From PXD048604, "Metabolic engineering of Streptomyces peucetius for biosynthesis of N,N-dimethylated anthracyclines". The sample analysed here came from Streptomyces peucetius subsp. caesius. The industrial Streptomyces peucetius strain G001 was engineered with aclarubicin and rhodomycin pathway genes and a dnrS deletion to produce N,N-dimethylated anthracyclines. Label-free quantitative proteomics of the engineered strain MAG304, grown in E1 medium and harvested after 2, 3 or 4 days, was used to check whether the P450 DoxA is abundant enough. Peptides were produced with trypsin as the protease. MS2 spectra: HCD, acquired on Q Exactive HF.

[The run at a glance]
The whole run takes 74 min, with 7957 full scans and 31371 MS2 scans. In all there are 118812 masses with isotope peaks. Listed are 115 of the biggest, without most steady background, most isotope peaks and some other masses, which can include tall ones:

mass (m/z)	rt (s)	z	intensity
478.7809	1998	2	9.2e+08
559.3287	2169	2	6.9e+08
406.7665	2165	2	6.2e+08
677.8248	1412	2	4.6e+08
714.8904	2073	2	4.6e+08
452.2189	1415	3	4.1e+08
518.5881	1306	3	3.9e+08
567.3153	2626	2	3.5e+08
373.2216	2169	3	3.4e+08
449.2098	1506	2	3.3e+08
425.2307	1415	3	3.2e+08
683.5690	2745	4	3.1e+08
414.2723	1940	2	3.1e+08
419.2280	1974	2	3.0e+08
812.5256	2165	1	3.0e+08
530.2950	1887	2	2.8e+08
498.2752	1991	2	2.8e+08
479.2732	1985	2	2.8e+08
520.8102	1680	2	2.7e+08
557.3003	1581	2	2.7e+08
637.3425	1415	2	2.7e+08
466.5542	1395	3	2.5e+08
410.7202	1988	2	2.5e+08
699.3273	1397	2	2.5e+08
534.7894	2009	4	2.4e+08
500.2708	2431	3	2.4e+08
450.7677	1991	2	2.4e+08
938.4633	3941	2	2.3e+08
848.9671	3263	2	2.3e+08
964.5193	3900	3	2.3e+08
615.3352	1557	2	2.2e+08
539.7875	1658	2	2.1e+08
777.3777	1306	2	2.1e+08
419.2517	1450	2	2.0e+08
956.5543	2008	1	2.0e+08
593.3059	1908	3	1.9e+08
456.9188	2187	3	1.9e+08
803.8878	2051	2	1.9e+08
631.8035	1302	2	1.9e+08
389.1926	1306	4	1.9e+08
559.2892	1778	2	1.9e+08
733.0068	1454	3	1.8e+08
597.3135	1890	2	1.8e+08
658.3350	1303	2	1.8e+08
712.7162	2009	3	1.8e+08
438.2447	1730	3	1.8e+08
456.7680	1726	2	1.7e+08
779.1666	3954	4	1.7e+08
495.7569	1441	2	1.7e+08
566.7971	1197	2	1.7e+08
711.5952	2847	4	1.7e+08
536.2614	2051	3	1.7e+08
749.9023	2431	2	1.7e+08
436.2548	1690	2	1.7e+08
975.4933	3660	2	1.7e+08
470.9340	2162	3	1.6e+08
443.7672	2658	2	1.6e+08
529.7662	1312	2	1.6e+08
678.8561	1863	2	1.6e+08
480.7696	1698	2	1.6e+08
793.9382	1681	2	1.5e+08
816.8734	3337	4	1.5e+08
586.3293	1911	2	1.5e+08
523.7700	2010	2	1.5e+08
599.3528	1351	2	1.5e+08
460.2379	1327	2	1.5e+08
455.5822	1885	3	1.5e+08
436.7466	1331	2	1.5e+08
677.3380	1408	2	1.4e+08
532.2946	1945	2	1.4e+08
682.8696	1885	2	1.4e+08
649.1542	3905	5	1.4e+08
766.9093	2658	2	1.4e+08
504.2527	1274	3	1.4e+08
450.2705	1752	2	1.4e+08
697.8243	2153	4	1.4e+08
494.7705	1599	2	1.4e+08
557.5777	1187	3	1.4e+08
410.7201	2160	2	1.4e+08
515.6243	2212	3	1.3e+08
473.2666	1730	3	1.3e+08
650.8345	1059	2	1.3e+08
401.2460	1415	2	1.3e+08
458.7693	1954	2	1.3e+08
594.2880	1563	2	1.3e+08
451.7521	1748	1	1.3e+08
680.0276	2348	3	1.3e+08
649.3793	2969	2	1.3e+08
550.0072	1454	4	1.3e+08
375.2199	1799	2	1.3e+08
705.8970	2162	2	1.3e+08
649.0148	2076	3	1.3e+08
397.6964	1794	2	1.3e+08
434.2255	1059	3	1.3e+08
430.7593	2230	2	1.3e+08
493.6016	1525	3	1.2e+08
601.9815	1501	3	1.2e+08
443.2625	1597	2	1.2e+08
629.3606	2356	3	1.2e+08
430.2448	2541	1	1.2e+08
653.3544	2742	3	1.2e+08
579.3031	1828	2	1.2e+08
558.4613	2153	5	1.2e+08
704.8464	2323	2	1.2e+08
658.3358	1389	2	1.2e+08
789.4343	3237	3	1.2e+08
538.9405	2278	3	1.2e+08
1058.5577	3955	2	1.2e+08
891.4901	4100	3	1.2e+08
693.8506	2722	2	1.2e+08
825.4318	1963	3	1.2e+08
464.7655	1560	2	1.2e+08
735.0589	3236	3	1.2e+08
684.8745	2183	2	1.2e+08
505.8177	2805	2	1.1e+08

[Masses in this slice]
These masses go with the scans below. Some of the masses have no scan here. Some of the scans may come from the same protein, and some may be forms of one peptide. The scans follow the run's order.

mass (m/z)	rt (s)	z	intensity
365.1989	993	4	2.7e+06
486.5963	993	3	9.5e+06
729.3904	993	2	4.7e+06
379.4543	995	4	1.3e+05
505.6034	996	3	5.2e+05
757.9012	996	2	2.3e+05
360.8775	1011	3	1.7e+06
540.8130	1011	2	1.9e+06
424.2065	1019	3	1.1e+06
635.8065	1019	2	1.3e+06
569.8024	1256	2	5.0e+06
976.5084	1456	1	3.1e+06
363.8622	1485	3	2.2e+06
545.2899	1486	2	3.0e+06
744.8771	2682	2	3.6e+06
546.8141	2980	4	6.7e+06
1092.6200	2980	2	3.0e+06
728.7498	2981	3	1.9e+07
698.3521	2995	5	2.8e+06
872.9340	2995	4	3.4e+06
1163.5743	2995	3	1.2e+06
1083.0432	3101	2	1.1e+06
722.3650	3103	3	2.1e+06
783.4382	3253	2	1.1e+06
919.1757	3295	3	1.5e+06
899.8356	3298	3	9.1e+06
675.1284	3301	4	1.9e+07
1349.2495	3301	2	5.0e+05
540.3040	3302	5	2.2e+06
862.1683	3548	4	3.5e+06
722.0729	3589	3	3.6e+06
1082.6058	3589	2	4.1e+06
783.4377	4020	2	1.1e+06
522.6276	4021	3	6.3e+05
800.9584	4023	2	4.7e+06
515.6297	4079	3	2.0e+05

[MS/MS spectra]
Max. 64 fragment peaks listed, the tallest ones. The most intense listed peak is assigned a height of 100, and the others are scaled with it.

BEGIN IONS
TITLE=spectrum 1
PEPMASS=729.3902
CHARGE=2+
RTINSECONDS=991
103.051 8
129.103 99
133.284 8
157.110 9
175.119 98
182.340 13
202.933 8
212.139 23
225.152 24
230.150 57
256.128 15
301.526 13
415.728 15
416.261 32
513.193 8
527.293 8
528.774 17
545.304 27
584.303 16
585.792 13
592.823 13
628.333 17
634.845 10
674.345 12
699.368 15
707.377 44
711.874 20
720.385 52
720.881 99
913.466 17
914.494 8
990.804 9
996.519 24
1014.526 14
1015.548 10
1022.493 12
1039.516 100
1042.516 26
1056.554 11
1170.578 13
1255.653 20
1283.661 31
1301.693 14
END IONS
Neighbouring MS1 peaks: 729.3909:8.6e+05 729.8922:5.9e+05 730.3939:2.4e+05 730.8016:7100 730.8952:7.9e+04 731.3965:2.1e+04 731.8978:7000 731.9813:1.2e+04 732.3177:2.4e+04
Assigned peaks: 157.11 y1-H2O; 175.12 y1; 212.14 TK-H2O internal; 230.15 TK internal; 256.13 b3-H2O; 415.73 y6²⁺; 416.26 y3; 527.29 y4-H2O; 528.77 y8²⁺; 545.30 y4; 585.79 b10²⁺; 592.82 y9²⁺; 628.33 b6; 674.35 y5; 720.39 p-H2O²⁺; 720.88 p-NH3²⁺; 913.47 b8; 1014.53 a9; 1039.52 y8-NH3; 1042.52 b9; 1056.55 y8; 1170.58 b10; 1283.66 b11
Plausible peptides: {"ATTKPEREEQLR": "99%"}

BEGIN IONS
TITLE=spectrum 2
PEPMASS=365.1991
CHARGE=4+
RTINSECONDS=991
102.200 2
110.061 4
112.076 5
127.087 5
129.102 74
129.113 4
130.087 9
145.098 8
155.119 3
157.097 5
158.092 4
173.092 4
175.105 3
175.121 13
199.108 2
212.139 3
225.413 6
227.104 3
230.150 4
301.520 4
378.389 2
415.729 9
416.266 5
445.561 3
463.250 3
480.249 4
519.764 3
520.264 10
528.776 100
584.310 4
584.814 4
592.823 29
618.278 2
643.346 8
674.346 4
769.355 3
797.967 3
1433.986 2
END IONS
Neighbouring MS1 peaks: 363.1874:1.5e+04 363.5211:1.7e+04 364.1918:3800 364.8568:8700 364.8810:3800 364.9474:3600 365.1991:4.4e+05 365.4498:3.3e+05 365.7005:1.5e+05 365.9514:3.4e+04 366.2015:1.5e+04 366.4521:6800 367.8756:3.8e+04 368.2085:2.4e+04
Same neutral mass as scan 1, in a different charge state and at about the same time. Shared peaks include scan 1's y1, y3, y5, y6²⁺, y8²⁺ and y9²⁺.
Assigned peaks: 129.11 imm. R; 145.10 a2; 158.09 y1-NH3; 173.09 b2; 175.12 y1; 199.11 PE-CO internal; 212.14 TK-H2O internal; 227.10 PE internal; 230.15 TK internal; 415.73 y6²⁺; 416.27 y3; 480.25 y7²⁺; 519.76 y8-H2O²⁺; 520.26 y8-NH3²⁺; 528.78 y8²⁺; 584.31 y9-NH3²⁺; 584.81 y9-NH3²⁺ iso1; 592.82 y9²⁺; 643.35 y10²⁺; 674.35 y5
Plausible peptides: {"ATTKPEREEQLR": "99%"}

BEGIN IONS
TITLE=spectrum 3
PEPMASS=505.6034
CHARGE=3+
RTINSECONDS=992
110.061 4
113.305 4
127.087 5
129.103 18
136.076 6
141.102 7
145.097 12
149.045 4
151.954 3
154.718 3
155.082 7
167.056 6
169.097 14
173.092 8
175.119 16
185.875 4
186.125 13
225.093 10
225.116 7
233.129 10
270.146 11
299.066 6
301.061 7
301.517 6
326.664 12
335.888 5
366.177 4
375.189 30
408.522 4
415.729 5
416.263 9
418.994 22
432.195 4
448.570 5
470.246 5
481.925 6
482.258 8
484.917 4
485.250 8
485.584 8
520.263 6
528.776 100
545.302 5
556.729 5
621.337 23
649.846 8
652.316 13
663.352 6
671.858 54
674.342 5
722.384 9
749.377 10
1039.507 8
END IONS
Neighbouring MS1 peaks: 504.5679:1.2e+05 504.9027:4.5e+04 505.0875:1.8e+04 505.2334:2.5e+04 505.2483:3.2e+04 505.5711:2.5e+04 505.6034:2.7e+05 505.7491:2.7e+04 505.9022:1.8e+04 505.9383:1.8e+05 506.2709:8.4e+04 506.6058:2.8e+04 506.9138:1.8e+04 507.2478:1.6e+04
Compared with scan 2, this peptide measures about 57.02 Da heavier. Recurring here: that scan's b2, y1, y3, y5, y6²⁺ and y8²⁺. Moved by the same mass, divided by the ion's charge: that scan's y9²⁺ to 621.34, y10²⁺ to 671.86.
Assigned peaks: 145.10 a2; 155.08 b2-H2O; 173.09 b2; 175.12 y1; 270.15 b5-NH3²⁺; 415.73 y6²⁺; 416.26 y3; 481.93 y11³⁺; 482.26 y11³⁺ iso1; 520.26 y8-NH3²⁺; 528.78 y8²⁺; 545.30 y4; 621.34 y9²⁺; 663.35 y10-NH3²⁺; 671.86 y10²⁺; 674.34 y5; 722.38 y11²⁺; 1039.51 y8-NH3
Plausible peptides: {"ATTK(cam)PEREEQLR": "90%"}

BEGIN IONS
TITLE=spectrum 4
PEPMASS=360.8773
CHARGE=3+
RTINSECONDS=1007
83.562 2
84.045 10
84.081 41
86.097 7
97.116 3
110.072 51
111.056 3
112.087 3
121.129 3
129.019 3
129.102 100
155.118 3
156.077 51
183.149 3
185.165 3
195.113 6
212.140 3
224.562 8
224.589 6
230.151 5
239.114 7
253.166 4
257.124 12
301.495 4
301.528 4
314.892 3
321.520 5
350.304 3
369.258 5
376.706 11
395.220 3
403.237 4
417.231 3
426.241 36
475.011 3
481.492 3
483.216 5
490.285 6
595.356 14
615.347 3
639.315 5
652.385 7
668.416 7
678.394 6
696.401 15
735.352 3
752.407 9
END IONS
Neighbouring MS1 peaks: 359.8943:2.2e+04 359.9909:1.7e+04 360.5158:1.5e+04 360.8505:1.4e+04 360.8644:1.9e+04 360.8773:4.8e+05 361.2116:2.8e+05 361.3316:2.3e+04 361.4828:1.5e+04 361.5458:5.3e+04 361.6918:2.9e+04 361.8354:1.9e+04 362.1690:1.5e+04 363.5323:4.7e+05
Assigned peaks: 84.05 imm. E-H2O; 84.08 imm. K-NH3; 86.10 imm. L/I; 110.07 imm. H; 112.09 imm. R-NH3; 156.08 y1; 212.14 b2-H2O; 230.15 b2; 239.11 y2-H2O; 257.12 y2; 369.26 VLR internal; 376.71 y6²⁺; 417.23 y7-H2O²⁺; 426.24 y7²⁺; 483.22 y4; 490.29 y8²⁺; 639.32 y5; 752.41 y6
Plausible peptides: {"TKVLRPETH": "99%"}
From: Small ribosomal subunit protein bS6 (rpsF, A0ABY6IBE3)

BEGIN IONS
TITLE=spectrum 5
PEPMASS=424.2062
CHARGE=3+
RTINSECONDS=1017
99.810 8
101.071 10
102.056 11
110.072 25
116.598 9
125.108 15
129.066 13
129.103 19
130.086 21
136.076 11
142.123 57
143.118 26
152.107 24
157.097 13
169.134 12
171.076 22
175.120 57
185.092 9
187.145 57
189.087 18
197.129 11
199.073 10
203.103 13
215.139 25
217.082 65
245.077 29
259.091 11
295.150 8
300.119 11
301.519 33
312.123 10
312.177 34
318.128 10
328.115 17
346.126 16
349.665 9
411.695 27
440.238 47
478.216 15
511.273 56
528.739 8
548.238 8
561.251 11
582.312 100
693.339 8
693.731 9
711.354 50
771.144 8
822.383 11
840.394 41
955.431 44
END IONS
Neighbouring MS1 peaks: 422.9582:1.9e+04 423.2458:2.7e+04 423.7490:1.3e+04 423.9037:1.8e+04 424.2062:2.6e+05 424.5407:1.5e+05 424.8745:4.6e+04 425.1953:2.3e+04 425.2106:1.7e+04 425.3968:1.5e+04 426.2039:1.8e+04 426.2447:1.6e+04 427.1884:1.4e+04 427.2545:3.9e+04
Assigned peaks: 101.07 imm. Q; 102.06 imm. E; 110.07 imm. H; 175.12 y1; 185.09 TT-H2O internal; 187.15 a2; 189.09 TD-CO internal; 197.13 b2-H2O; 199.07 TD-H2O internal; 203.10 TT internal; 215.14 b2; 217.08 TD internal; 245.08 DE internal; 259.09 EE internal; 295.15 y2-NH3; 300.12 TTD-H2O internal; 312.18 y2; 318.13 TTD internal; 328.12 TDE-H2O internal; 346.13 TDE internal; 411.70 y7-H2O²⁺; 440.24 y3; 478.22 y8²⁺; 511.27 y4; 528.74 y9²⁺; 582.31 y5; 693.34 y6-H2O; 711.35 y6; 822.38 y7-H2O; 840.39 y7; 955.43 y8
Plausible peptides: {"LTTDEEAAQHR": "99%"}

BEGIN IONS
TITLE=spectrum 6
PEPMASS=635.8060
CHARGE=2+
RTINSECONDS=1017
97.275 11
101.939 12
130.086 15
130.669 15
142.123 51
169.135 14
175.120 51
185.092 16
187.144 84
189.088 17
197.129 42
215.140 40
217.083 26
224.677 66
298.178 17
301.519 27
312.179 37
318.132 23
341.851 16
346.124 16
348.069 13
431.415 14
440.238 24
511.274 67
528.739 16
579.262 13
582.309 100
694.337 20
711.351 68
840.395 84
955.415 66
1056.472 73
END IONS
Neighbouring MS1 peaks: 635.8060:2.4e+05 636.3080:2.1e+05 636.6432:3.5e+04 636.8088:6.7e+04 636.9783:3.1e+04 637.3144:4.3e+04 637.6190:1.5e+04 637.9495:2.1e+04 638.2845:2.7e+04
Same neutral mass as scan 5, in a different charge state and at about the same time. Shared peaks include scan 5's y2, y3, y4, y5, y6, y7, y8 and y9²⁺.
Assigned peaks: 175.12 y1; 187.14 a2; 189.09 TD-CO internal; 197.13 b2-H2O; 215.14 b2; 217.08 TD internal; 298.18 b3-H2O; 312.18 y2; 318.13 TTD internal; 346.12 TDE internal; 440.24 y3; 511.27 y4; 528.74 y9²⁺; 579.26 y10²⁺; 582.31 y5; 694.34 y6-NH3; 711.35 y6; 840.40 y7; 955.42 y8; 1056.47 y9
Plausible peptides: {"LTTDEEAAQHR": "98%"}

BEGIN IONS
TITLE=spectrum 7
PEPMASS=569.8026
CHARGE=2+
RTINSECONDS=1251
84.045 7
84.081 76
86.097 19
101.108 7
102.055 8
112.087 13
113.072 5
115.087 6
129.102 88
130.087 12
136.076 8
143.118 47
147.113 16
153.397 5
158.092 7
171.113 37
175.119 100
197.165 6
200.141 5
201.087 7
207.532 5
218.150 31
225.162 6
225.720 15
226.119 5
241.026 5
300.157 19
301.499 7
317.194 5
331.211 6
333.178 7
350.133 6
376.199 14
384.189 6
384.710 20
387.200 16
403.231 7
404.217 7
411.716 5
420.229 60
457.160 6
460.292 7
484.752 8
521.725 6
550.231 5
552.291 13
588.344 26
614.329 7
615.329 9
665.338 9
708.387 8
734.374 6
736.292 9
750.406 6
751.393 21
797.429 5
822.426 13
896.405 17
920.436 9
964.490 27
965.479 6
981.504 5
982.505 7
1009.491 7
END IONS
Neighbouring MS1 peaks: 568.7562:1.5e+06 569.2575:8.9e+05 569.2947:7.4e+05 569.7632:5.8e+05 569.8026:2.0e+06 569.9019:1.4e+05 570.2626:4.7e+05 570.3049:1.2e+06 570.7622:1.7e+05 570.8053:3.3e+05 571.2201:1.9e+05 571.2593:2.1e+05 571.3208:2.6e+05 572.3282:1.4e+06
Assigned peaks: 84.05 imm. E-H2O; 84.08 imm. K-NH3; 86.10 imm. L/I; 101.11 a1; 102.06 imm. E; 129.10 y1-H2O; 130.09 y1-NH3; 136.08 imm. Y; 147.11 y1; 200.14 y2-H2O; 218.15 y2; 225.16 b2-NH3; 333.18 y3; 404.22 y4; 734.37 b6; 896.41 y8; 920.44 b8; 1009.49 y9
Plausible peptides: {"KLAEEYADAK at M+1": "90%"}

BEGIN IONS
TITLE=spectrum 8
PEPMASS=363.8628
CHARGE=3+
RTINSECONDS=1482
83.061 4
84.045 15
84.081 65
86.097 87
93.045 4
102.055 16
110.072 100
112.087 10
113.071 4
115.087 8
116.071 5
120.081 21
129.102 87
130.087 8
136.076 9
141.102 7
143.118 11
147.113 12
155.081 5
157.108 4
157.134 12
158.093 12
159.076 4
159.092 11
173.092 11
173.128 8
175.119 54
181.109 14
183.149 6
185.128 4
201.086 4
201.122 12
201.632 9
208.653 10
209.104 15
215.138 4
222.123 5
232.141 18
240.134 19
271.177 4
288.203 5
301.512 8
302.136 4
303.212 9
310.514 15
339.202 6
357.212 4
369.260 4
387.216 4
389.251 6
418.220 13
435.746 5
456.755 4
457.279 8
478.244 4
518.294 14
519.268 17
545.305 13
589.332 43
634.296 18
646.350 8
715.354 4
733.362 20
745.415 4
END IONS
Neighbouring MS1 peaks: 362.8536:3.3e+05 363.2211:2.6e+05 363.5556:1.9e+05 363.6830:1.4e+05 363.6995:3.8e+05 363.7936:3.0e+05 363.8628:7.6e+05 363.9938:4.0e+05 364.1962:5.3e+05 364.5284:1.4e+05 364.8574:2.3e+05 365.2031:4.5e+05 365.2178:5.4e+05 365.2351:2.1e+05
Assigned peaks: 84.05 imm. E-H2O; 84.08 imm. K-NH3; 102.06 imm. E; 112.09 imm. R-NH3; 157.11 y1-H2O; 158.09 y1-NH3; 159.09 imm. W; 175.12 y1; 201.12 a2; 232.14 y2; 339.20 b3-H2O; 357.21 b3; 418.22 y3; 519.27 y4; 634.30 y5; 715.35 y6-H2O; 733.36 y6
Plausible peptides: {"VEKVDTWGR": "99%"}
From: Small ribosomal subunit protein bS6 (rpsF, A0ABY6IBE3)

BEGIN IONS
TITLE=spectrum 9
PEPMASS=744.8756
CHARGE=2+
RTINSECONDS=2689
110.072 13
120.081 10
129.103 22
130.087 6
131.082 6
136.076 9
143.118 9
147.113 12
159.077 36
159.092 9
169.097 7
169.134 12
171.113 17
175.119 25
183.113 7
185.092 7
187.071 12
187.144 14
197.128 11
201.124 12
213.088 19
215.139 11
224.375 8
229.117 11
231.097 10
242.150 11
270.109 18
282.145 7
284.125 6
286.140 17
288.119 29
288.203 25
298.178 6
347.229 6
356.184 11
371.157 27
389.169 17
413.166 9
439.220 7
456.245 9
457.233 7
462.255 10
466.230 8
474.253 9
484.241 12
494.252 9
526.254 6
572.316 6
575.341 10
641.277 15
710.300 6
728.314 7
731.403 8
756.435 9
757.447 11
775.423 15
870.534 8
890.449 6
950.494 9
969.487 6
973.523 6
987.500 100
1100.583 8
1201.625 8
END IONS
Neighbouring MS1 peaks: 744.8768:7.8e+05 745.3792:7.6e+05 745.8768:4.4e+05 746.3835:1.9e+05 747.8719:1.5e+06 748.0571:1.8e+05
Assigned peaks: 129.10 y1-H2O; 130.09 y1-NH3; 131.08 a2; 147.11 y1; 159.08 b2; 183.11 SL-H2O internal; 185.09 PD-CO internal; 187.07 GE internal; 187.14 TL-CO internal; 197.13 TL-H2O internal; 201.12 SL internal; 213.09 PD internal; 215.14 TL internal; 229.12 LD internal; 231.10 ET internal; 270.11 b3-H2O; 284.13 PDA internal; 288.12 b3; 347.23 y3; 371.16 b4-H2O; 389.17 b4; 413.17 PDAE internal; 462.26 y4; 484.24 b5-H2O; 494.25 y9²⁺; 526.25 PDAEL internal; 575.34 y5; 641.28 PDAELD internal; 775.42 y7; 890.45 y8; 969.49 y9-H2O; 987.50 y9; 1100.58 y10; 1201.63 y11
Plausible peptides: {"TGETLPDAELDSLK": "99%"}
From: 3-isopropylmalate dehydrogenase (leuB, A0ABY6IC86)

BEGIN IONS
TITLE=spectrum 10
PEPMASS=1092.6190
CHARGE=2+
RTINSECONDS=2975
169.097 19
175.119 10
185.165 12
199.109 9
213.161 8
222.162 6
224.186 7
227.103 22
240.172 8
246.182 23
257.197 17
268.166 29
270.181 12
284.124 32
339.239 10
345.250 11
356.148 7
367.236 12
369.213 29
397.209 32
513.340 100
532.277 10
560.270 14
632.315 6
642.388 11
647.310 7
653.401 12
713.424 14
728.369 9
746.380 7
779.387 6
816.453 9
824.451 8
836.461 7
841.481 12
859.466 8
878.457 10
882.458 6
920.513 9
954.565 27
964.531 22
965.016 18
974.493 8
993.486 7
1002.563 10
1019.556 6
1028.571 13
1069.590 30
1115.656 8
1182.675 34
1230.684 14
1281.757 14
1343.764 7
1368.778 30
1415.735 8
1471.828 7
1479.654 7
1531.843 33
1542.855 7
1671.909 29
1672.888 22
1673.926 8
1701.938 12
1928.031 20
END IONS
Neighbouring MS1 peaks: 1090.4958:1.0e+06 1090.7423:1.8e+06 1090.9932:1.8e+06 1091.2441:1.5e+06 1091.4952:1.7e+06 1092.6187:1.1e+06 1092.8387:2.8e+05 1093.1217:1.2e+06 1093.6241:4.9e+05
Assigned peaks: 169.10 PA internal; 185.17 VI-CO internal; 199.11 PE-CO internal; 213.16 VI internal; 227.10 PE internal; 240.17 b2-NH3; 246.18 y2; 257.20 b2; 268.17 PAV internal; 270.18 AVV internal; 284.12 PEG internal; 345.25 y3; 367.24 PAVV internal; 397.21 PEGI internal; 513.34 y5; 560.27 PEGIY internal; 642.39 y6; 647.31 PEGIYS internal; 653.40 b6; 713.42 y7; 816.45 b7; 824.45 y8-NH3; 836.46 b15²⁺; 841.48 y8; 920.51 b17²⁺; 954.57 y9; 964.53 y18²⁺; 1002.56 b9; 1019.56 b19²⁺; 1028.57 y19²⁺; 1069.59 y10; 1115.66 b10; 1182.68 y11; 1230.68 b11; 1281.76 y12; 1343.76 b12; 1368.78 y13; 1471.83 b13; 1531.84 y14; 1542.86 b14; 1671.91 b15; 1701.94 y16; 1928.03 y18
Plausible peptides: {"KKPEGIYSVIDLQAEPAVVK": "99%"}
From: Small ribosomal subunit protein bS6 (rpsF, A0ABY6IBE3)

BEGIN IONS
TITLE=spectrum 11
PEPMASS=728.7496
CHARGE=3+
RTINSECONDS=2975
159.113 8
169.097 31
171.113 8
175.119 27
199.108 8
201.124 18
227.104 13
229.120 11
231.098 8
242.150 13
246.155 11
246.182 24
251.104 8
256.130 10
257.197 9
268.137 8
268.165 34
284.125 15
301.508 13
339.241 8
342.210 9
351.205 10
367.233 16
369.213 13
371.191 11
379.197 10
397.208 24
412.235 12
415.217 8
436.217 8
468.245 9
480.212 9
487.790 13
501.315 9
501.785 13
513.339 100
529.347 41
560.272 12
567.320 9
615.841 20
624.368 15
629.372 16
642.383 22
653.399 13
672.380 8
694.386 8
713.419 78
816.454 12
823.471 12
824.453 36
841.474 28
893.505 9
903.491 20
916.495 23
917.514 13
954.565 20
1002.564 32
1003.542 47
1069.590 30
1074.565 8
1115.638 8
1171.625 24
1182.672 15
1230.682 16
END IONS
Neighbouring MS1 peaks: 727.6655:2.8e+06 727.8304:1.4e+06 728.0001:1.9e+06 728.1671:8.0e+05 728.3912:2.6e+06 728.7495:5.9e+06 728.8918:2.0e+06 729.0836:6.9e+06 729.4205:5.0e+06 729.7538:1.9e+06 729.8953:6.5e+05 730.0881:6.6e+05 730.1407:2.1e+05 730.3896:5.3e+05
The same neutral mass as scan 10, at another charge and at about the same time. Recurring here: scan 10's y2, y5, y6, y7, y8, y9, y10 and y11.
Assigned peaks: 169.10 PA internal; 171.11 GI internal; 199.11 PE-CO internal; 201.12 ID-CO internal; 227.10 PE internal; 229.12 ID internal; 242.15 b4²⁺; 246.18 y2; 251.10 YS internal; 257.20 b2; 268.17 PAV internal; 284.13 PEG internal; 367.23 PAVV internal; 397.21 PEGI internal; 412.24 y8-H2O²⁺; 415.22 SVID internal; 501.79 b9²⁺; 513.34 y5; 560.27 PEGIY internal; 615.84 b11²⁺; 624.37 y6-H2O; 642.38 y6; 653.40 b6; 672.38 b12²⁺; 713.42 y7; 816.45 b7; 823.47 y8-H2O; 824.45 y8-NH3; 841.47 y8; 903.49 b8; 954.57 y9; 1002.56 b9; 1069.59 y10; 1115.64 b10; 1182.67 y11; 1230.68 b11
Plausible peptides: {"KKPEGIYSVIDLQAEPAVVK": "99%"}
From: Small ribosomal subunit protein bS6 (rpsF, A0ABY6IBE3)

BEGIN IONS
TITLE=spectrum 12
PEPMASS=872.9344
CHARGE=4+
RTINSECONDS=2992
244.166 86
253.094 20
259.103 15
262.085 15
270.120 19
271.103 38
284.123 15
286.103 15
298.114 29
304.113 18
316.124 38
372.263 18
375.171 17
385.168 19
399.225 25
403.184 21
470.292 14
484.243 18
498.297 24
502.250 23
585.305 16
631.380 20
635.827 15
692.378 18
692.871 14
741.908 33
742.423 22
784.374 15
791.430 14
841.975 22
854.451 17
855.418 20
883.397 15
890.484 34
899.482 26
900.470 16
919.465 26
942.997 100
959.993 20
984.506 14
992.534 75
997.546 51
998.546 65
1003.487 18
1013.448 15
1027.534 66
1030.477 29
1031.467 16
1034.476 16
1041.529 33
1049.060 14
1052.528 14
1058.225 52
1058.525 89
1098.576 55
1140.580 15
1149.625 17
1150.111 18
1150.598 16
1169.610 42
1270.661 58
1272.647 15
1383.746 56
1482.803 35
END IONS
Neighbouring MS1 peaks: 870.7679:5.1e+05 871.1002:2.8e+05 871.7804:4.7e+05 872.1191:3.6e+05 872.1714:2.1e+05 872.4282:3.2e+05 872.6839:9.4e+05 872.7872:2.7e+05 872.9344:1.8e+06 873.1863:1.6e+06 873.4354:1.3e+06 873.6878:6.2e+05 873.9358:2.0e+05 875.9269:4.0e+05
Assigned peaks: 244.17 y2; 259.10 SGN internal; 284.12 PAD internal; 286.10 SDT-H2O internal; 298.11 b4-H2O; 304.11 SDT internal; 316.12 b4; 372.26 y3; 403.18 VSDT internal; 585.31 y11²⁺; 631.38 y6; 635.83 y12²⁺; 692.38 y13²⁺; 741.91 y14²⁺; 791.43 y15²⁺; 841.98 y16²⁺; 883.40 b9; 890.48 y8; 899.48 y17²⁺; 943.00 y18²⁺; 992.53 y19²⁺; 1013.45 b10-NH3; 1027.53 y9; 1030.48 b10; 1049.06 y20²⁺; 1098.58 y10; 1149.63 y23²⁺; 1169.61 y11; 1270.66 y12; 1383.75 y13; 1482.80 y14
Plausible peptides: {"GSGNPADRQFC(cam)GGSLVSDTVVLTAAHC(cam)VTGTKPK at M+1": "99%"}

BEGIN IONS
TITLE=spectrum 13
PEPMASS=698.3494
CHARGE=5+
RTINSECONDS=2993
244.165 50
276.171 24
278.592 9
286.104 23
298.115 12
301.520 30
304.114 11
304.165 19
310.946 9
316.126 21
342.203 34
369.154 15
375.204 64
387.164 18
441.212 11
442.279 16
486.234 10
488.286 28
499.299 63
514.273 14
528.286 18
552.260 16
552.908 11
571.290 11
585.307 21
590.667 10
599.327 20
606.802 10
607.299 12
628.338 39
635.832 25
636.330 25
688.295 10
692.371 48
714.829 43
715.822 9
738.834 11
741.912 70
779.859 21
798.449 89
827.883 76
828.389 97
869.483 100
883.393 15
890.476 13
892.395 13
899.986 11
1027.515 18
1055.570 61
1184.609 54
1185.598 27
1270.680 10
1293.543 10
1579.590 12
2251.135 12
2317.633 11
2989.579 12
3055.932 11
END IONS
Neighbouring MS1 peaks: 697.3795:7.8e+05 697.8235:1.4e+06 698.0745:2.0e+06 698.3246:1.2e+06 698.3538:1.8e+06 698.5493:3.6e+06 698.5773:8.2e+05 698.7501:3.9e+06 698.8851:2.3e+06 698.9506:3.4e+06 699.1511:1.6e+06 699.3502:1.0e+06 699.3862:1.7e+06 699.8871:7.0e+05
Assigned peaks: 244.17 y2; 286.10 SDT-H2O internal; 298.12 b4-H2O; 304.11 SDT internal; 316.13 b4; 514.27 y9²⁺; 585.31 y11²⁺; 635.83 y12²⁺; 636.33 y12²⁺ iso1; 692.37 y13²⁺; 741.91 y14²⁺; 883.39 b9; 890.48 y8; 1027.52 y9; 1270.68 y12
Plausible peptides: {"GSGNPADRQFC(cam)GGSLVSDTVVLTAAHC(cam)VTGTKPK": "90%"}
Apparently also in the isolation window: LVEWAVAEGGPIR (2+), giving 342.20 b3; 442.28 y4; 499.30 y5; 628.34 y6; 798.45 y8; 869.48 y9; 1055.57 y10; 1184.61 y11

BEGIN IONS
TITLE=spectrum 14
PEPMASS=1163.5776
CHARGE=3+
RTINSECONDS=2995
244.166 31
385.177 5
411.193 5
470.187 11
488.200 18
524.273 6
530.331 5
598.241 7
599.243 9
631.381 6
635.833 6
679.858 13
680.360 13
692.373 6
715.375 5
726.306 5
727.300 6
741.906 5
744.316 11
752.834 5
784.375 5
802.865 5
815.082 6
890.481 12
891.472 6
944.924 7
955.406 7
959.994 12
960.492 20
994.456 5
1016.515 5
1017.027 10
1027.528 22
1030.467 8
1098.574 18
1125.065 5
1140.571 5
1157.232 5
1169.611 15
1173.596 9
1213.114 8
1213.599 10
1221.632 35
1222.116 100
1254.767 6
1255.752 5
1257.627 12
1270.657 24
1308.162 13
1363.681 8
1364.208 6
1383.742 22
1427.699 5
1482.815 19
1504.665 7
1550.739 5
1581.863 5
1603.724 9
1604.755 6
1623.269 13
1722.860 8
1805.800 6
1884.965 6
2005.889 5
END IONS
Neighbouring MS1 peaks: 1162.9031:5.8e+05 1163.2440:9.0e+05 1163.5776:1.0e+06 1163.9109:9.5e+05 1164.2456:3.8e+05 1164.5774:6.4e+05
Assigned peaks: 244.17 y2; 530.33 y5; 599.24 b7; 631.38 y6; 635.83 y12²⁺; 692.37 y13²⁺; 741.91 y14²⁺; 744.32 b15-NH3²⁺; 752.83 b15²⁺; 890.48 y8; 944.92 b19-H2O²⁺; 994.46 b20-H2O²⁺; 1027.53 y9; 1030.47 b10; 1098.57 y10; 1157.23 p-H2O³⁺; 1169.61 y11; 1270.66 y12; 1383.74 y13; 1482.82 y14; 1504.67 b15; 1581.86 y15; 1603.72 b16; 1805.80 b18; 1884.97 y18; 2005.89 b20
Plausible peptides: {"GSGNPADRQFC(cam)GGSLVSDTVVLTAAHC(cam)VTGTKPK at M+1": "90%"}

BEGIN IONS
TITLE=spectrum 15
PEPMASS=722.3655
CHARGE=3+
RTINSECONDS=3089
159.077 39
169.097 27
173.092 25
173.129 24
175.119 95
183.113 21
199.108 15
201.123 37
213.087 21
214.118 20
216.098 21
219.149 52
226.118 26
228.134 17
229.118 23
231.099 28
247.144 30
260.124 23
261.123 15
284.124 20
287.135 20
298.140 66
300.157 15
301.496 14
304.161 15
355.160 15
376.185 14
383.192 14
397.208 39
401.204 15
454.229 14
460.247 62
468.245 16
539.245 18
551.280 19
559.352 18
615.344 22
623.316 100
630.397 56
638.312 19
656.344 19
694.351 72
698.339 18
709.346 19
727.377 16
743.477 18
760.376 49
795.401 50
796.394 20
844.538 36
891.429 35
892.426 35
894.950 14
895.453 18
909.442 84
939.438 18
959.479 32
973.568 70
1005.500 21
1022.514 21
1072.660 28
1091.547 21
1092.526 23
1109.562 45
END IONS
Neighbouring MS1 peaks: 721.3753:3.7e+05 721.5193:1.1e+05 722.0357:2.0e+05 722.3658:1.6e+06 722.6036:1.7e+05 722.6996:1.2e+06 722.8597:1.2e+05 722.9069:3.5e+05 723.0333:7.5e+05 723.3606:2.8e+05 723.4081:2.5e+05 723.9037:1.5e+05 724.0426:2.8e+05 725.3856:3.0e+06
Assigned peaks: 159.08 b2; 169.10 PA internal; 173.09 AT internal; 173.13 SL-CO internal; 175.12 y1; 183.11 SL-H2O internal; 199.11 TP internal; 201.12 SL internal; 213.09 TE-H2O internal; 216.10 NT internal; 228.13 LN internal; 229.12 EV internal; 231.10 TE internal; 260.12 b3; 287.14 y2-NH3; 298.14 PAE internal; 300.16 AEV internal; 304.16 y2; 397.21 PAEV internal; 401.20 EVAT internal; 460.25 y4; 468.25 PAEVA internal; 539.25 b6-H2O; 623.32 y5; 638.31 b7-H2O; 694.35 y6; 709.35 b8-H2O; 795.40 y7; 796.39 y15-NH3²⁺; 891.43 y8-H2O; 892.43 y8-H2O iso1; 909.44 y8; 939.44 b10-H2O; 1005.50 y9-NH3; 1091.55 y10-H2O; 1092.53 y10-NH3; 1109.56 y10
Plausible peptides: {"TGTPAEVATEVSLNTAYGVER": "99%"}
From: 3-isopropylmalate dehydrogenase (leuB, A0ABY6IC86)

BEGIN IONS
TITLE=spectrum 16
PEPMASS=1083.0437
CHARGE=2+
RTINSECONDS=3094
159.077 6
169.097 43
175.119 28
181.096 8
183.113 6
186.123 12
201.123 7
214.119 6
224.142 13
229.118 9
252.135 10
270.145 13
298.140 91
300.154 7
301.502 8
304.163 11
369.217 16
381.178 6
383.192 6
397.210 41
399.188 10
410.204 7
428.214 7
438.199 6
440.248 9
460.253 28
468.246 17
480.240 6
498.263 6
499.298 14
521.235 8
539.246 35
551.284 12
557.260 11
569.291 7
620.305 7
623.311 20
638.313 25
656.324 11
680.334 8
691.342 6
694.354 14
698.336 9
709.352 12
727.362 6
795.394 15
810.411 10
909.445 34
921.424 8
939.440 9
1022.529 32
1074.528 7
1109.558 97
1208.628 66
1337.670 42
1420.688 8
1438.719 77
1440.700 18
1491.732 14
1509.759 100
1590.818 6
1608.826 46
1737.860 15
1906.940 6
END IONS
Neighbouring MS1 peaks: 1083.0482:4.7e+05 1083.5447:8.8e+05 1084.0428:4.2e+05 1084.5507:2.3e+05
The same neutral mass as scan 15, in a different charge state and at about the same time. Recurring here: scan 15's y1, y2, y4, y5, y6, y7, y8 and y10.
Assigned peaks: 159.08 b2; 169.10 PA internal; 175.12 y1; 183.11 SL-H2O internal; 201.12 SL internal; 229.12 EV internal; 252.14 TPA-H2O internal; 270.15 TPA internal; 298.14 PAE internal; 300.15 AEV internal; 304.16 y2; 397.21 PAEV internal; 399.19 TPAE internal; 410.20 b5-H2O; 428.21 b5; 460.25 y4; 468.25 PAEVA internal; 539.25 b6-H2O; 557.26 b6; 569.29 PAEVAT internal; 623.31 y5; 638.31 b7-H2O; 656.32 b7; 694.35 y6; 709.35 b8-H2O; 727.36 b8; 795.39 y7; 909.45 y8; 939.44 b10-H2O; 1022.53 y9; 1074.53 p-NH3²⁺; 1109.56 y10; 1208.63 y11; 1337.67 y12; 1438.72 y13; 1491.73 y14-H2O; 1509.76 y14; 1590.82 y15-H2O; 1608.83 y15; 1737.86 y16
Plausible peptides: {"TGTPAEVATEVSLNTAYGVER": "99%"}
From: 3-isopropylmalate dehydrogenase (leuB, A0ABY6IC86)

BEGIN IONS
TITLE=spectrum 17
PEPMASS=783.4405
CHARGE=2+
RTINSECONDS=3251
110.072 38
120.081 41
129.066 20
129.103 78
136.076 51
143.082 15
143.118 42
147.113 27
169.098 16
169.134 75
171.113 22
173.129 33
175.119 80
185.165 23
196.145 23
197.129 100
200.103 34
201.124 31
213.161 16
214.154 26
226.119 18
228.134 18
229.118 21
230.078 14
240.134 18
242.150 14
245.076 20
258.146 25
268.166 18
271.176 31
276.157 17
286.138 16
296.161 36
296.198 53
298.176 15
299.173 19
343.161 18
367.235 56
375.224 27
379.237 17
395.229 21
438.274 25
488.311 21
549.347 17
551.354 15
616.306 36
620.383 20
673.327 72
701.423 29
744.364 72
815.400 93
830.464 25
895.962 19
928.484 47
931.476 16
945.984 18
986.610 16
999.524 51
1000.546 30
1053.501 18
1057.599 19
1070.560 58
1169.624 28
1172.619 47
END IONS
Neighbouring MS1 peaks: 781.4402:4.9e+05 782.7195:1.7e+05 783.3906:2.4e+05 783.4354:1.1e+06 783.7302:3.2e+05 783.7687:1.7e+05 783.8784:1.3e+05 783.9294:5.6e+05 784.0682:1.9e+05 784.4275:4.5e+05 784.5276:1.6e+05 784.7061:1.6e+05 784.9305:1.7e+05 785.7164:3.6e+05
Assigned peaks: 173.13 a2; 175.12 y1; 200.10 AAG internal; 201.12 b2; 226.12 GPA internal; 242.15 VAA internal; 296.20 PVV internal; 298.18 b3; 367.24 PVVA internal; 379.24 b4-H2O; 438.27 PVVAA internal; 551.35 PVVAAL internal; 616.31 y6; 620.38 b7-H2O; 673.33 y7; 744.36 y8; 815.40 y9; 928.48 y10; 999.52 y11; 1070.56 y12; 1169.62 y13
Plausible peptides: {"SLPVVAALAAGGPASER": "99%"}

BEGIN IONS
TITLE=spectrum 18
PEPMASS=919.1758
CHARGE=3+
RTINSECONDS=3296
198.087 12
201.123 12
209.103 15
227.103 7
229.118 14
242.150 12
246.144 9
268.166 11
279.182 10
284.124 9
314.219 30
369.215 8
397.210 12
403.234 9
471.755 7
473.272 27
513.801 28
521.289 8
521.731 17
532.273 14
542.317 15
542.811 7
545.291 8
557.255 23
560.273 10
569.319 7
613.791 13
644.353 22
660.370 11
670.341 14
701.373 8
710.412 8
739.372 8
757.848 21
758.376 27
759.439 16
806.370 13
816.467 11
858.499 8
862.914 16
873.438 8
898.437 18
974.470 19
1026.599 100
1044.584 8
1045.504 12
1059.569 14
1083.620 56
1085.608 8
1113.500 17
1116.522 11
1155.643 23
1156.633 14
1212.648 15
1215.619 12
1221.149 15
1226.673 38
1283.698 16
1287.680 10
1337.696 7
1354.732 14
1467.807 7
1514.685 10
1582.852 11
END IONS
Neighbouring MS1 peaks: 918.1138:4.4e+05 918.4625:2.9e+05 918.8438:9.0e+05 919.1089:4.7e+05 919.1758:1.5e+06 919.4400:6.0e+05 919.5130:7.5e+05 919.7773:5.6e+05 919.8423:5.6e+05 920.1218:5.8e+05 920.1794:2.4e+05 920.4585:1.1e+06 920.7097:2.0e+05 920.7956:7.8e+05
Assigned peaks: 268.17 PAV internal; 284.12 PEG internal; 397.21 PEGI internal; 403.23 y3; 513.80 y9²⁺; 532.27 y4; 560.27 PEGIY internal; 569.32 y10-H2O²⁺; 660.37 y5; 701.37 b12²⁺; 759.44 y6; 858.50 y7; 1026.60 y9; 1155.64 y10; 1156.63 b10-NH3; 1212.65 y22-NH3²⁺; 1221.15 y22²⁺; 1226.67 y11; 1337.70 y12-NH3; 1354.73 y12; 1467.81 y13; 1582.85 y14
Plausible peptides: {"KK(cm)PEGIYSVIDLQAEPAVVKELDR": "20%", "K(cm)KPEGIYSVIDLQAEPAVVKELDR": "15%"}
From: Small ribosomal subunit protein bS6 (rpsF, A0ABY6IBE3), if the peptide is right

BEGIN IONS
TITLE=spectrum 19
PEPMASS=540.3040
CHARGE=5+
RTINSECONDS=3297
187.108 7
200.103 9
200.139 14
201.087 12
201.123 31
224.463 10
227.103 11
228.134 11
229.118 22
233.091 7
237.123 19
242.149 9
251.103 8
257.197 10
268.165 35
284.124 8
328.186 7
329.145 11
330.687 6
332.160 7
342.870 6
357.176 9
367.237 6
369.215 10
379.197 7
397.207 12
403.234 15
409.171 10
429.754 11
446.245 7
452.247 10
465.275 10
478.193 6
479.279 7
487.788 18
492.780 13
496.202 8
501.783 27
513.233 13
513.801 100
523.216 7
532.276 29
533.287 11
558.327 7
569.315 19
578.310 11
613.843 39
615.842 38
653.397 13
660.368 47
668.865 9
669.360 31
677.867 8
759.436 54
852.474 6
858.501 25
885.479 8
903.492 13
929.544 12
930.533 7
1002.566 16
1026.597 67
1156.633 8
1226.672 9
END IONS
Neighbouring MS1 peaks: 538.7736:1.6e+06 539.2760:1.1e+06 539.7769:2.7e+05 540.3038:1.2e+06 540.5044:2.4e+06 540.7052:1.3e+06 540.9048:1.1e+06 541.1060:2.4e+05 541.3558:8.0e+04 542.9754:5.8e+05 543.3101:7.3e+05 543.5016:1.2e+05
Compared with scan 11, this peptide measures about 513.26 Da heavier. Shared peaks include scan 11's b2, b4²⁺, b6, b8, b9, b9²⁺ and b11²⁺. Moved by the same mass: scan 11's y2 to 759.44 (y6 here), y5 to 1026.60 (y9 here), y7 to 1226.67 (y11 here).
Assigned peaks: 187.11 SV internal; 200.10 QA internal; 201.09 AE internal; 201.12 ID-CO internal; 227.10 PE internal; 229.12 ID internal; 233.09 YS-H2O internal; 242.15 b4²⁺; 251.10 YS internal; 257.20 b2; 268.17 PAV internal; 284.12 PEG internal; 328.19 VID internal; 329.15 QAE internal; 330.69 y5²⁺; 342.87 y9³⁺; 357.18 DLQ internal; 397.21 PEGI internal; 403.23 y3; 429.75 y7²⁺; 452.25 b8²⁺; 465.28 y8²⁺; 492.78 b9-H2O²⁺; 501.78 b9²⁺; 513.80 y9²⁺; 532.28 y4; 558.33 b10²⁺; 569.32 y10-H2O²⁺; 613.84 y11²⁺; 615.84 b11²⁺; 653.40 b6; 660.37 y5; 668.87 y12-H2O²⁺; 669.36 y12-NH3²⁺; 677.87 y12²⁺; 759.44 y6; 858.50 y7; 885.48 b8-H2O; 903.49 b8; 929.54 y8; 1002.57 b9; 1026.60 y9; 1226.67 y11
Plausible peptides: {"KKPEGIYSVIDLQAEPAVVKELDR": "99%"}
From: Small ribosomal subunit protein bS6 (rpsF, A0ABY6IBE3)

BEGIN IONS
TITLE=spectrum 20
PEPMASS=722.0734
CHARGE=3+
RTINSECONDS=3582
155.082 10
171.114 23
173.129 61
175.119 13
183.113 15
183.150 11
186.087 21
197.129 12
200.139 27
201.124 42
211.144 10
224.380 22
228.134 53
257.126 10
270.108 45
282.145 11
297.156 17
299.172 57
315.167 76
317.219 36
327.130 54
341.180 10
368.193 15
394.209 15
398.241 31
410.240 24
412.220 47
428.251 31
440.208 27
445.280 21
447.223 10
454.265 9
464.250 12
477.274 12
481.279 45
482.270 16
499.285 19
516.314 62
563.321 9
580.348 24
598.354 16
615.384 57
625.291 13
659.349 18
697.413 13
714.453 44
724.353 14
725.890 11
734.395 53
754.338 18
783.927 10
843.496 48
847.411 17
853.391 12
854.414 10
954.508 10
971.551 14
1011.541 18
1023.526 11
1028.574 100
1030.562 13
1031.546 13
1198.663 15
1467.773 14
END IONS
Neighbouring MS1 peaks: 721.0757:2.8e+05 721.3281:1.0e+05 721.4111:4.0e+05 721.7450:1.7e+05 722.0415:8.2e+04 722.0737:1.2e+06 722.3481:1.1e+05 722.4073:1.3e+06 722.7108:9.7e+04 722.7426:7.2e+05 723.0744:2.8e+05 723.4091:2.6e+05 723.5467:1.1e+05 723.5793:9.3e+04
Assigned peaks: 155.08 PG internal; 171.11 AV internal; 173.13 a2; 183.11 b2-H2O; 186.09 GQ internal; 197.13 VP internal; 200.14 IN-CO internal; 201.12 b2; 228.13 IN internal; 257.13 AQG internal; 270.11 PGD internal; 297.16 b3-H2O; 299.17 NLA internal; 315.17 b3; 317.22 y3; 327.13 PGDG internal; 398.24 NLAV internal; 410.24 b4-H2O; 428.25 b4; 445.28 y4; 477.27 y9-H2O²⁺; 481.28 b5-H2O; 499.29 b5; 516.31 y5; 580.35 b6-H2O; 598.35 b6; 615.38 y6; 714.45 y7; 725.89 y15-NH3²⁺; 734.40 y15²⁺; 783.93 y16²⁺; 843.50 y8; 971.55 y9; 1011.54 y10-NH3; 1028.57 y10; 1467.77 y15
Plausible peptides: {"SINLAVVPGDGIGQEVVAQGLK": "99%"}
From: 3-isopropylmalate dehydrogenase (leuB, A0ABY6IC86)

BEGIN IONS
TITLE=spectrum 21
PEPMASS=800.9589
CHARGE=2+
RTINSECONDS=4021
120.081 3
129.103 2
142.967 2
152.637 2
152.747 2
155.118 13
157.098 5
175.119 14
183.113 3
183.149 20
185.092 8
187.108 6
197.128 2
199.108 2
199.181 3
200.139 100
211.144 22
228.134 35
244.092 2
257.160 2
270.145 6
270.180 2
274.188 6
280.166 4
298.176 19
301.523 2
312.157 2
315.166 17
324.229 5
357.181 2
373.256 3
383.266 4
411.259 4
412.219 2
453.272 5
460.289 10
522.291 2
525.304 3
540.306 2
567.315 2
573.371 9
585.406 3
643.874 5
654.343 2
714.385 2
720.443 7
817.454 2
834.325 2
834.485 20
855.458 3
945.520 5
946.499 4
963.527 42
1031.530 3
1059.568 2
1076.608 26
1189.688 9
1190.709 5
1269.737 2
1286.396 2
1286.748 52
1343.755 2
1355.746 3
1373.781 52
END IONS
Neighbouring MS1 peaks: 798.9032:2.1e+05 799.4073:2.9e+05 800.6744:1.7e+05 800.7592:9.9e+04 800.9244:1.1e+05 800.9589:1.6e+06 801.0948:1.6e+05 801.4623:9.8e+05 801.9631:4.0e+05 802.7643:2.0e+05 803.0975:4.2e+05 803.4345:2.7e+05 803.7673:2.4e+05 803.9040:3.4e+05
Assigned peaks: 120.08 imm. F; 157.10 SP-CO internal; 175.12 y1; 183.15 PL-CO internal; 185.09 SP internal; 187.11 VS internal; 200.14 a2; 211.14 PL internal; 228.13 b2; 244.09 EN internal; 257.16 y2-NH3; 274.19 y2; 280.17 SPL-H2O internal; 298.18 SPL internal; 315.17 b3; 324.23 PLI internal; 373.26 y3; 411.26 SPLI internal; 412.22 b4; 453.27 PLIE internal; 460.29 y4; 525.30 b5; 567.32 PLIEN internal; 573.37 y5; 643.87 y11²⁺; 714.39 PLIENF internal; 720.44 y6; 817.45 y7-NH3; 834.49 y7; 945.52 y8-H2O; 946.50 y8-NH3; 963.53 y8; 1076.61 y9; 1189.69 y10; 1286.75 y11; 1373.78 y12
Plausible peptides: {"(cam)-AVSPLIENFLSVVR": "70%"}
From: Small ribosomal subunit protein bS6 (rpsF, A0ABY6IBE3), if the peptide is right

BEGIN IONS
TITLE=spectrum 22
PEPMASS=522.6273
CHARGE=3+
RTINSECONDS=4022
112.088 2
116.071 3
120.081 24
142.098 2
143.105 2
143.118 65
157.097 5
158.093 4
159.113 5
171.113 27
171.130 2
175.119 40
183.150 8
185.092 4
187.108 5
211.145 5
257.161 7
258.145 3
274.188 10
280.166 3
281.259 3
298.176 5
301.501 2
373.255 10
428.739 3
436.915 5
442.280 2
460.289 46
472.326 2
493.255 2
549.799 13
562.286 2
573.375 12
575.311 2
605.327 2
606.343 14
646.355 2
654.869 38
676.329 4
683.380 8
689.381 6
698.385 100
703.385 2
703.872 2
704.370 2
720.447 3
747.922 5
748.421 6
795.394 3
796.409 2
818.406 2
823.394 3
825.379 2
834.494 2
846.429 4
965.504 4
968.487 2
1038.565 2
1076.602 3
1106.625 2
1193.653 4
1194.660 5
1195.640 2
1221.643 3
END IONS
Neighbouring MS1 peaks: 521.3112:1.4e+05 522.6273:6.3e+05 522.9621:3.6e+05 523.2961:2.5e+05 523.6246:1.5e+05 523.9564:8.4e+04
Assigned peaks: 112.09 imm. R-NH3; 120.08 imm. F; 143.12 a2; 157.10 SP-CO internal; 158.09 y1-NH3; 159.11 VS-CO internal; 171.11 b2; 175.12 y1; 183.15 PL-CO internal; 185.09 SP internal; 187.11 VS internal; 211.15 PL internal; 257.16 y2-NH3; 258.15 b3; 274.19 y2; 280.17 SPL-H2O internal; 298.18 SPL internal; 373.26 y3; 436.92 y11³⁺; 442.28 y4-H2O; 460.29 y4; 493.26 y8²⁺; 549.80 y9²⁺; 573.38 y5; 606.34 y10²⁺; 646.36 y11-NH3²⁺; 654.87 y11²⁺; 689.38 y12-H2O²⁺; 698.39 y12²⁺; 720.45 y6; 747.92 y13²⁺; 748.42 y13²⁺ iso1; 846.43 b8; 968.49 y8-NH3; 1194.66 y10-NH3
Plausible peptides: {"AVSPLIENFLSVVR, carrying a sodium ion in place of a proton (+21.982 Da) at an undetermined site": "90%"}
From: Small ribosomal subunit protein bS6 (rpsF, A0ABY6IBE3)

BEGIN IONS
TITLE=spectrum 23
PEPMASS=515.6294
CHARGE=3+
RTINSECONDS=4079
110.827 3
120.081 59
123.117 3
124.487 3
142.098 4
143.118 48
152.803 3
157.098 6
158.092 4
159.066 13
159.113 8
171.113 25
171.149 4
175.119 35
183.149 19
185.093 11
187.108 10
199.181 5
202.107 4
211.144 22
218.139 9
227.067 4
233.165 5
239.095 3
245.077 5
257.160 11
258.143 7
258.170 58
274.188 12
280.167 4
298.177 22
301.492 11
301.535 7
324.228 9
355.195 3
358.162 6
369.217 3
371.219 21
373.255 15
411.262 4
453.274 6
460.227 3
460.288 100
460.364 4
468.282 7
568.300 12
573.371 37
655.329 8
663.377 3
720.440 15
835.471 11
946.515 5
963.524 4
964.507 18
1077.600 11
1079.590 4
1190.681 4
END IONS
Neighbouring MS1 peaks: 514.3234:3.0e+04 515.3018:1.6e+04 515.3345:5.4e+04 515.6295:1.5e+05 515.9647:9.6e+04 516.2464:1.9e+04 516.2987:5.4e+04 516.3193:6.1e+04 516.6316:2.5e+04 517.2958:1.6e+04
Relative to scan 22, this peptide measures about 20.99 Da lighter. Shared peaks include scan 22's b2, b3, y1, y2, y3, y4, y5 and y6.
Assigned peaks: 120.08 imm. F; 143.12 a2; 157.10 SP-CO internal; 158.09 y1-NH3; 159.11 VS-CO internal; 171.11 b2; 175.12 y1; 183.15 PL-CO internal; 185.09 SP internal; 187.11 VS internal; 211.14 PL internal; 227.07 EN(deam)-H2O internal; 245.08 EN(deam) internal; 257.16 y2-NH3; 258.14 b3; 274.19 y2; 280.17 SPL-H2O internal; 298.18 SPL internal; 324.23 PLI internal; 355.20 b4; 358.16 IEN(deam) internal; 373.26 y3; 411.26 SPLI internal; 453.27 PLIE internal; 460.29 y4; 468.28 b5; 568.30 PLIEN(deam) internal; 573.37 y5; 720.44 y6; 835.47 y7; 964.51 y8; 1077.60 y9; 1190.68 y10
Plausible peptides: {"AVSPLIEN(deam)FLSVVR": "99%"}
From: Small ribosomal subunit protein bS6 (rpsF, A0ABY6IBE3)

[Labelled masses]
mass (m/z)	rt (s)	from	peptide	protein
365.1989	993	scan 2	ATTKPEREEQLR	-
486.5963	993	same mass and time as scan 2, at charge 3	ATTKPEREEQLR	-
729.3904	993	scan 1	ATTKPEREEQLR	-
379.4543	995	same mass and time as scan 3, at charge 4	ATTK(cam)PEREEQLR	-
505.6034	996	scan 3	ATTK(cam)PEREEQLR	-
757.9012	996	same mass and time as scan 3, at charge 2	ATTK(cam)PEREEQLR	-
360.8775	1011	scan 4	TKVLRPETH	rpsF
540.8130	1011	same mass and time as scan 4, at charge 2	TKVLRPETH	rpsF
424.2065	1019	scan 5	LTTDEEAAQHR	-
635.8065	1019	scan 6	LTTDEEAAQHR	-
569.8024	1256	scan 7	KLAEEYADAK at M+1	-
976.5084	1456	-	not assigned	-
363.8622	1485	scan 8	VEKVDTWGR	rpsF
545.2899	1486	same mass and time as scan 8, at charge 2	VEKVDTWGR	rpsF
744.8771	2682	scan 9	TGETLPDAELDSLK	leuB
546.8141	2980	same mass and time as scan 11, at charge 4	KKPEGIYSVIDLQAEPAVVK	rpsF
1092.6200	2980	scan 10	KKPEGIYSVIDLQAEPAVVK	rpsF
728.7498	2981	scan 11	KKPEGIYSVIDLQAEPAVVK	rpsF
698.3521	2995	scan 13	GSGNPADRQFC(cam)GGSLVSDTVVLTAAHC(cam)VTGTKPK	-
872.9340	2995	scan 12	GSGNPADRQFC(cam)GGSLVSDTVVLTAAHC(cam)VTGTKPK at M+1	-
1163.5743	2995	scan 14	GSGNPADRQFC(cam)GGSLVSDTVVLTAAHC(cam)VTGTKPK at M+1	-
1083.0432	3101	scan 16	TGTPAEVATEVSLNTAYGVER	leuB
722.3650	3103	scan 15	TGTPAEVATEVSLNTAYGVER	leuB
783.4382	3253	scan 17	SLPVVAALAAGGPASER	-
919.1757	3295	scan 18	KK(cm)PEGIYSVIDLQAEPAVVKELDR (only a guess)	rpsF, if the peptide is right
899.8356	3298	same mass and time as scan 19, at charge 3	KKPEGIYSVIDLQAEPAVVKELDR	rpsF
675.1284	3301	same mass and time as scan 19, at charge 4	KKPEGIYSVIDLQAEPAVVKELDR	rpsF
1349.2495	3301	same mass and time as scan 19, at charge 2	KKPEGIYSVIDLQAEPAVVKELDR	rpsF
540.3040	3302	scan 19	KKPEGIYSVIDLQAEPAVVKELDR	rpsF
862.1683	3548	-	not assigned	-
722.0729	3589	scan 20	SINLAVVPGDGIGQEVVAQGLK	leuB
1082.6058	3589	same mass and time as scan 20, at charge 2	SINLAVVPGDGIGQEVVAQGLK	leuB
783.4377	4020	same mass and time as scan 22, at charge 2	AVSPLIENFLSVVR and a sodium ion in place of a proton (+21.982 Da), position not fixed by the fragments	rpsF
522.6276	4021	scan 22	AVSPLIENFLSVVR with a sodium ion in place of a proton (+21.982 Da) (unlocalised)	rpsF
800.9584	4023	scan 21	(cam)-AVSPLIENFLSVVR (uncertain)	rpsF, if the peptide is right
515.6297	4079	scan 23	AVSPLIEN(deam)FLSVVR	rpsF

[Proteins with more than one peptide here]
- Scans 4, 8, 10, 11, 19, 22 and 23: 5 peptides of Small ribosomal subunit protein bS6 (rpsF, A0ABY6IBE3). These scans cover residues 18-31, 37-45, 54-77 and 88-96 of its 96 residues. Scans 18 and 21 may belong here too.
- Scans 9, 15, 16 and 20: 3 peptides of 3-isopropylmalate dehydrogenase (leuB, A0ABY6IC86). These scans cover residues 4-25, 52-65 and 144-164 of its 347 residues.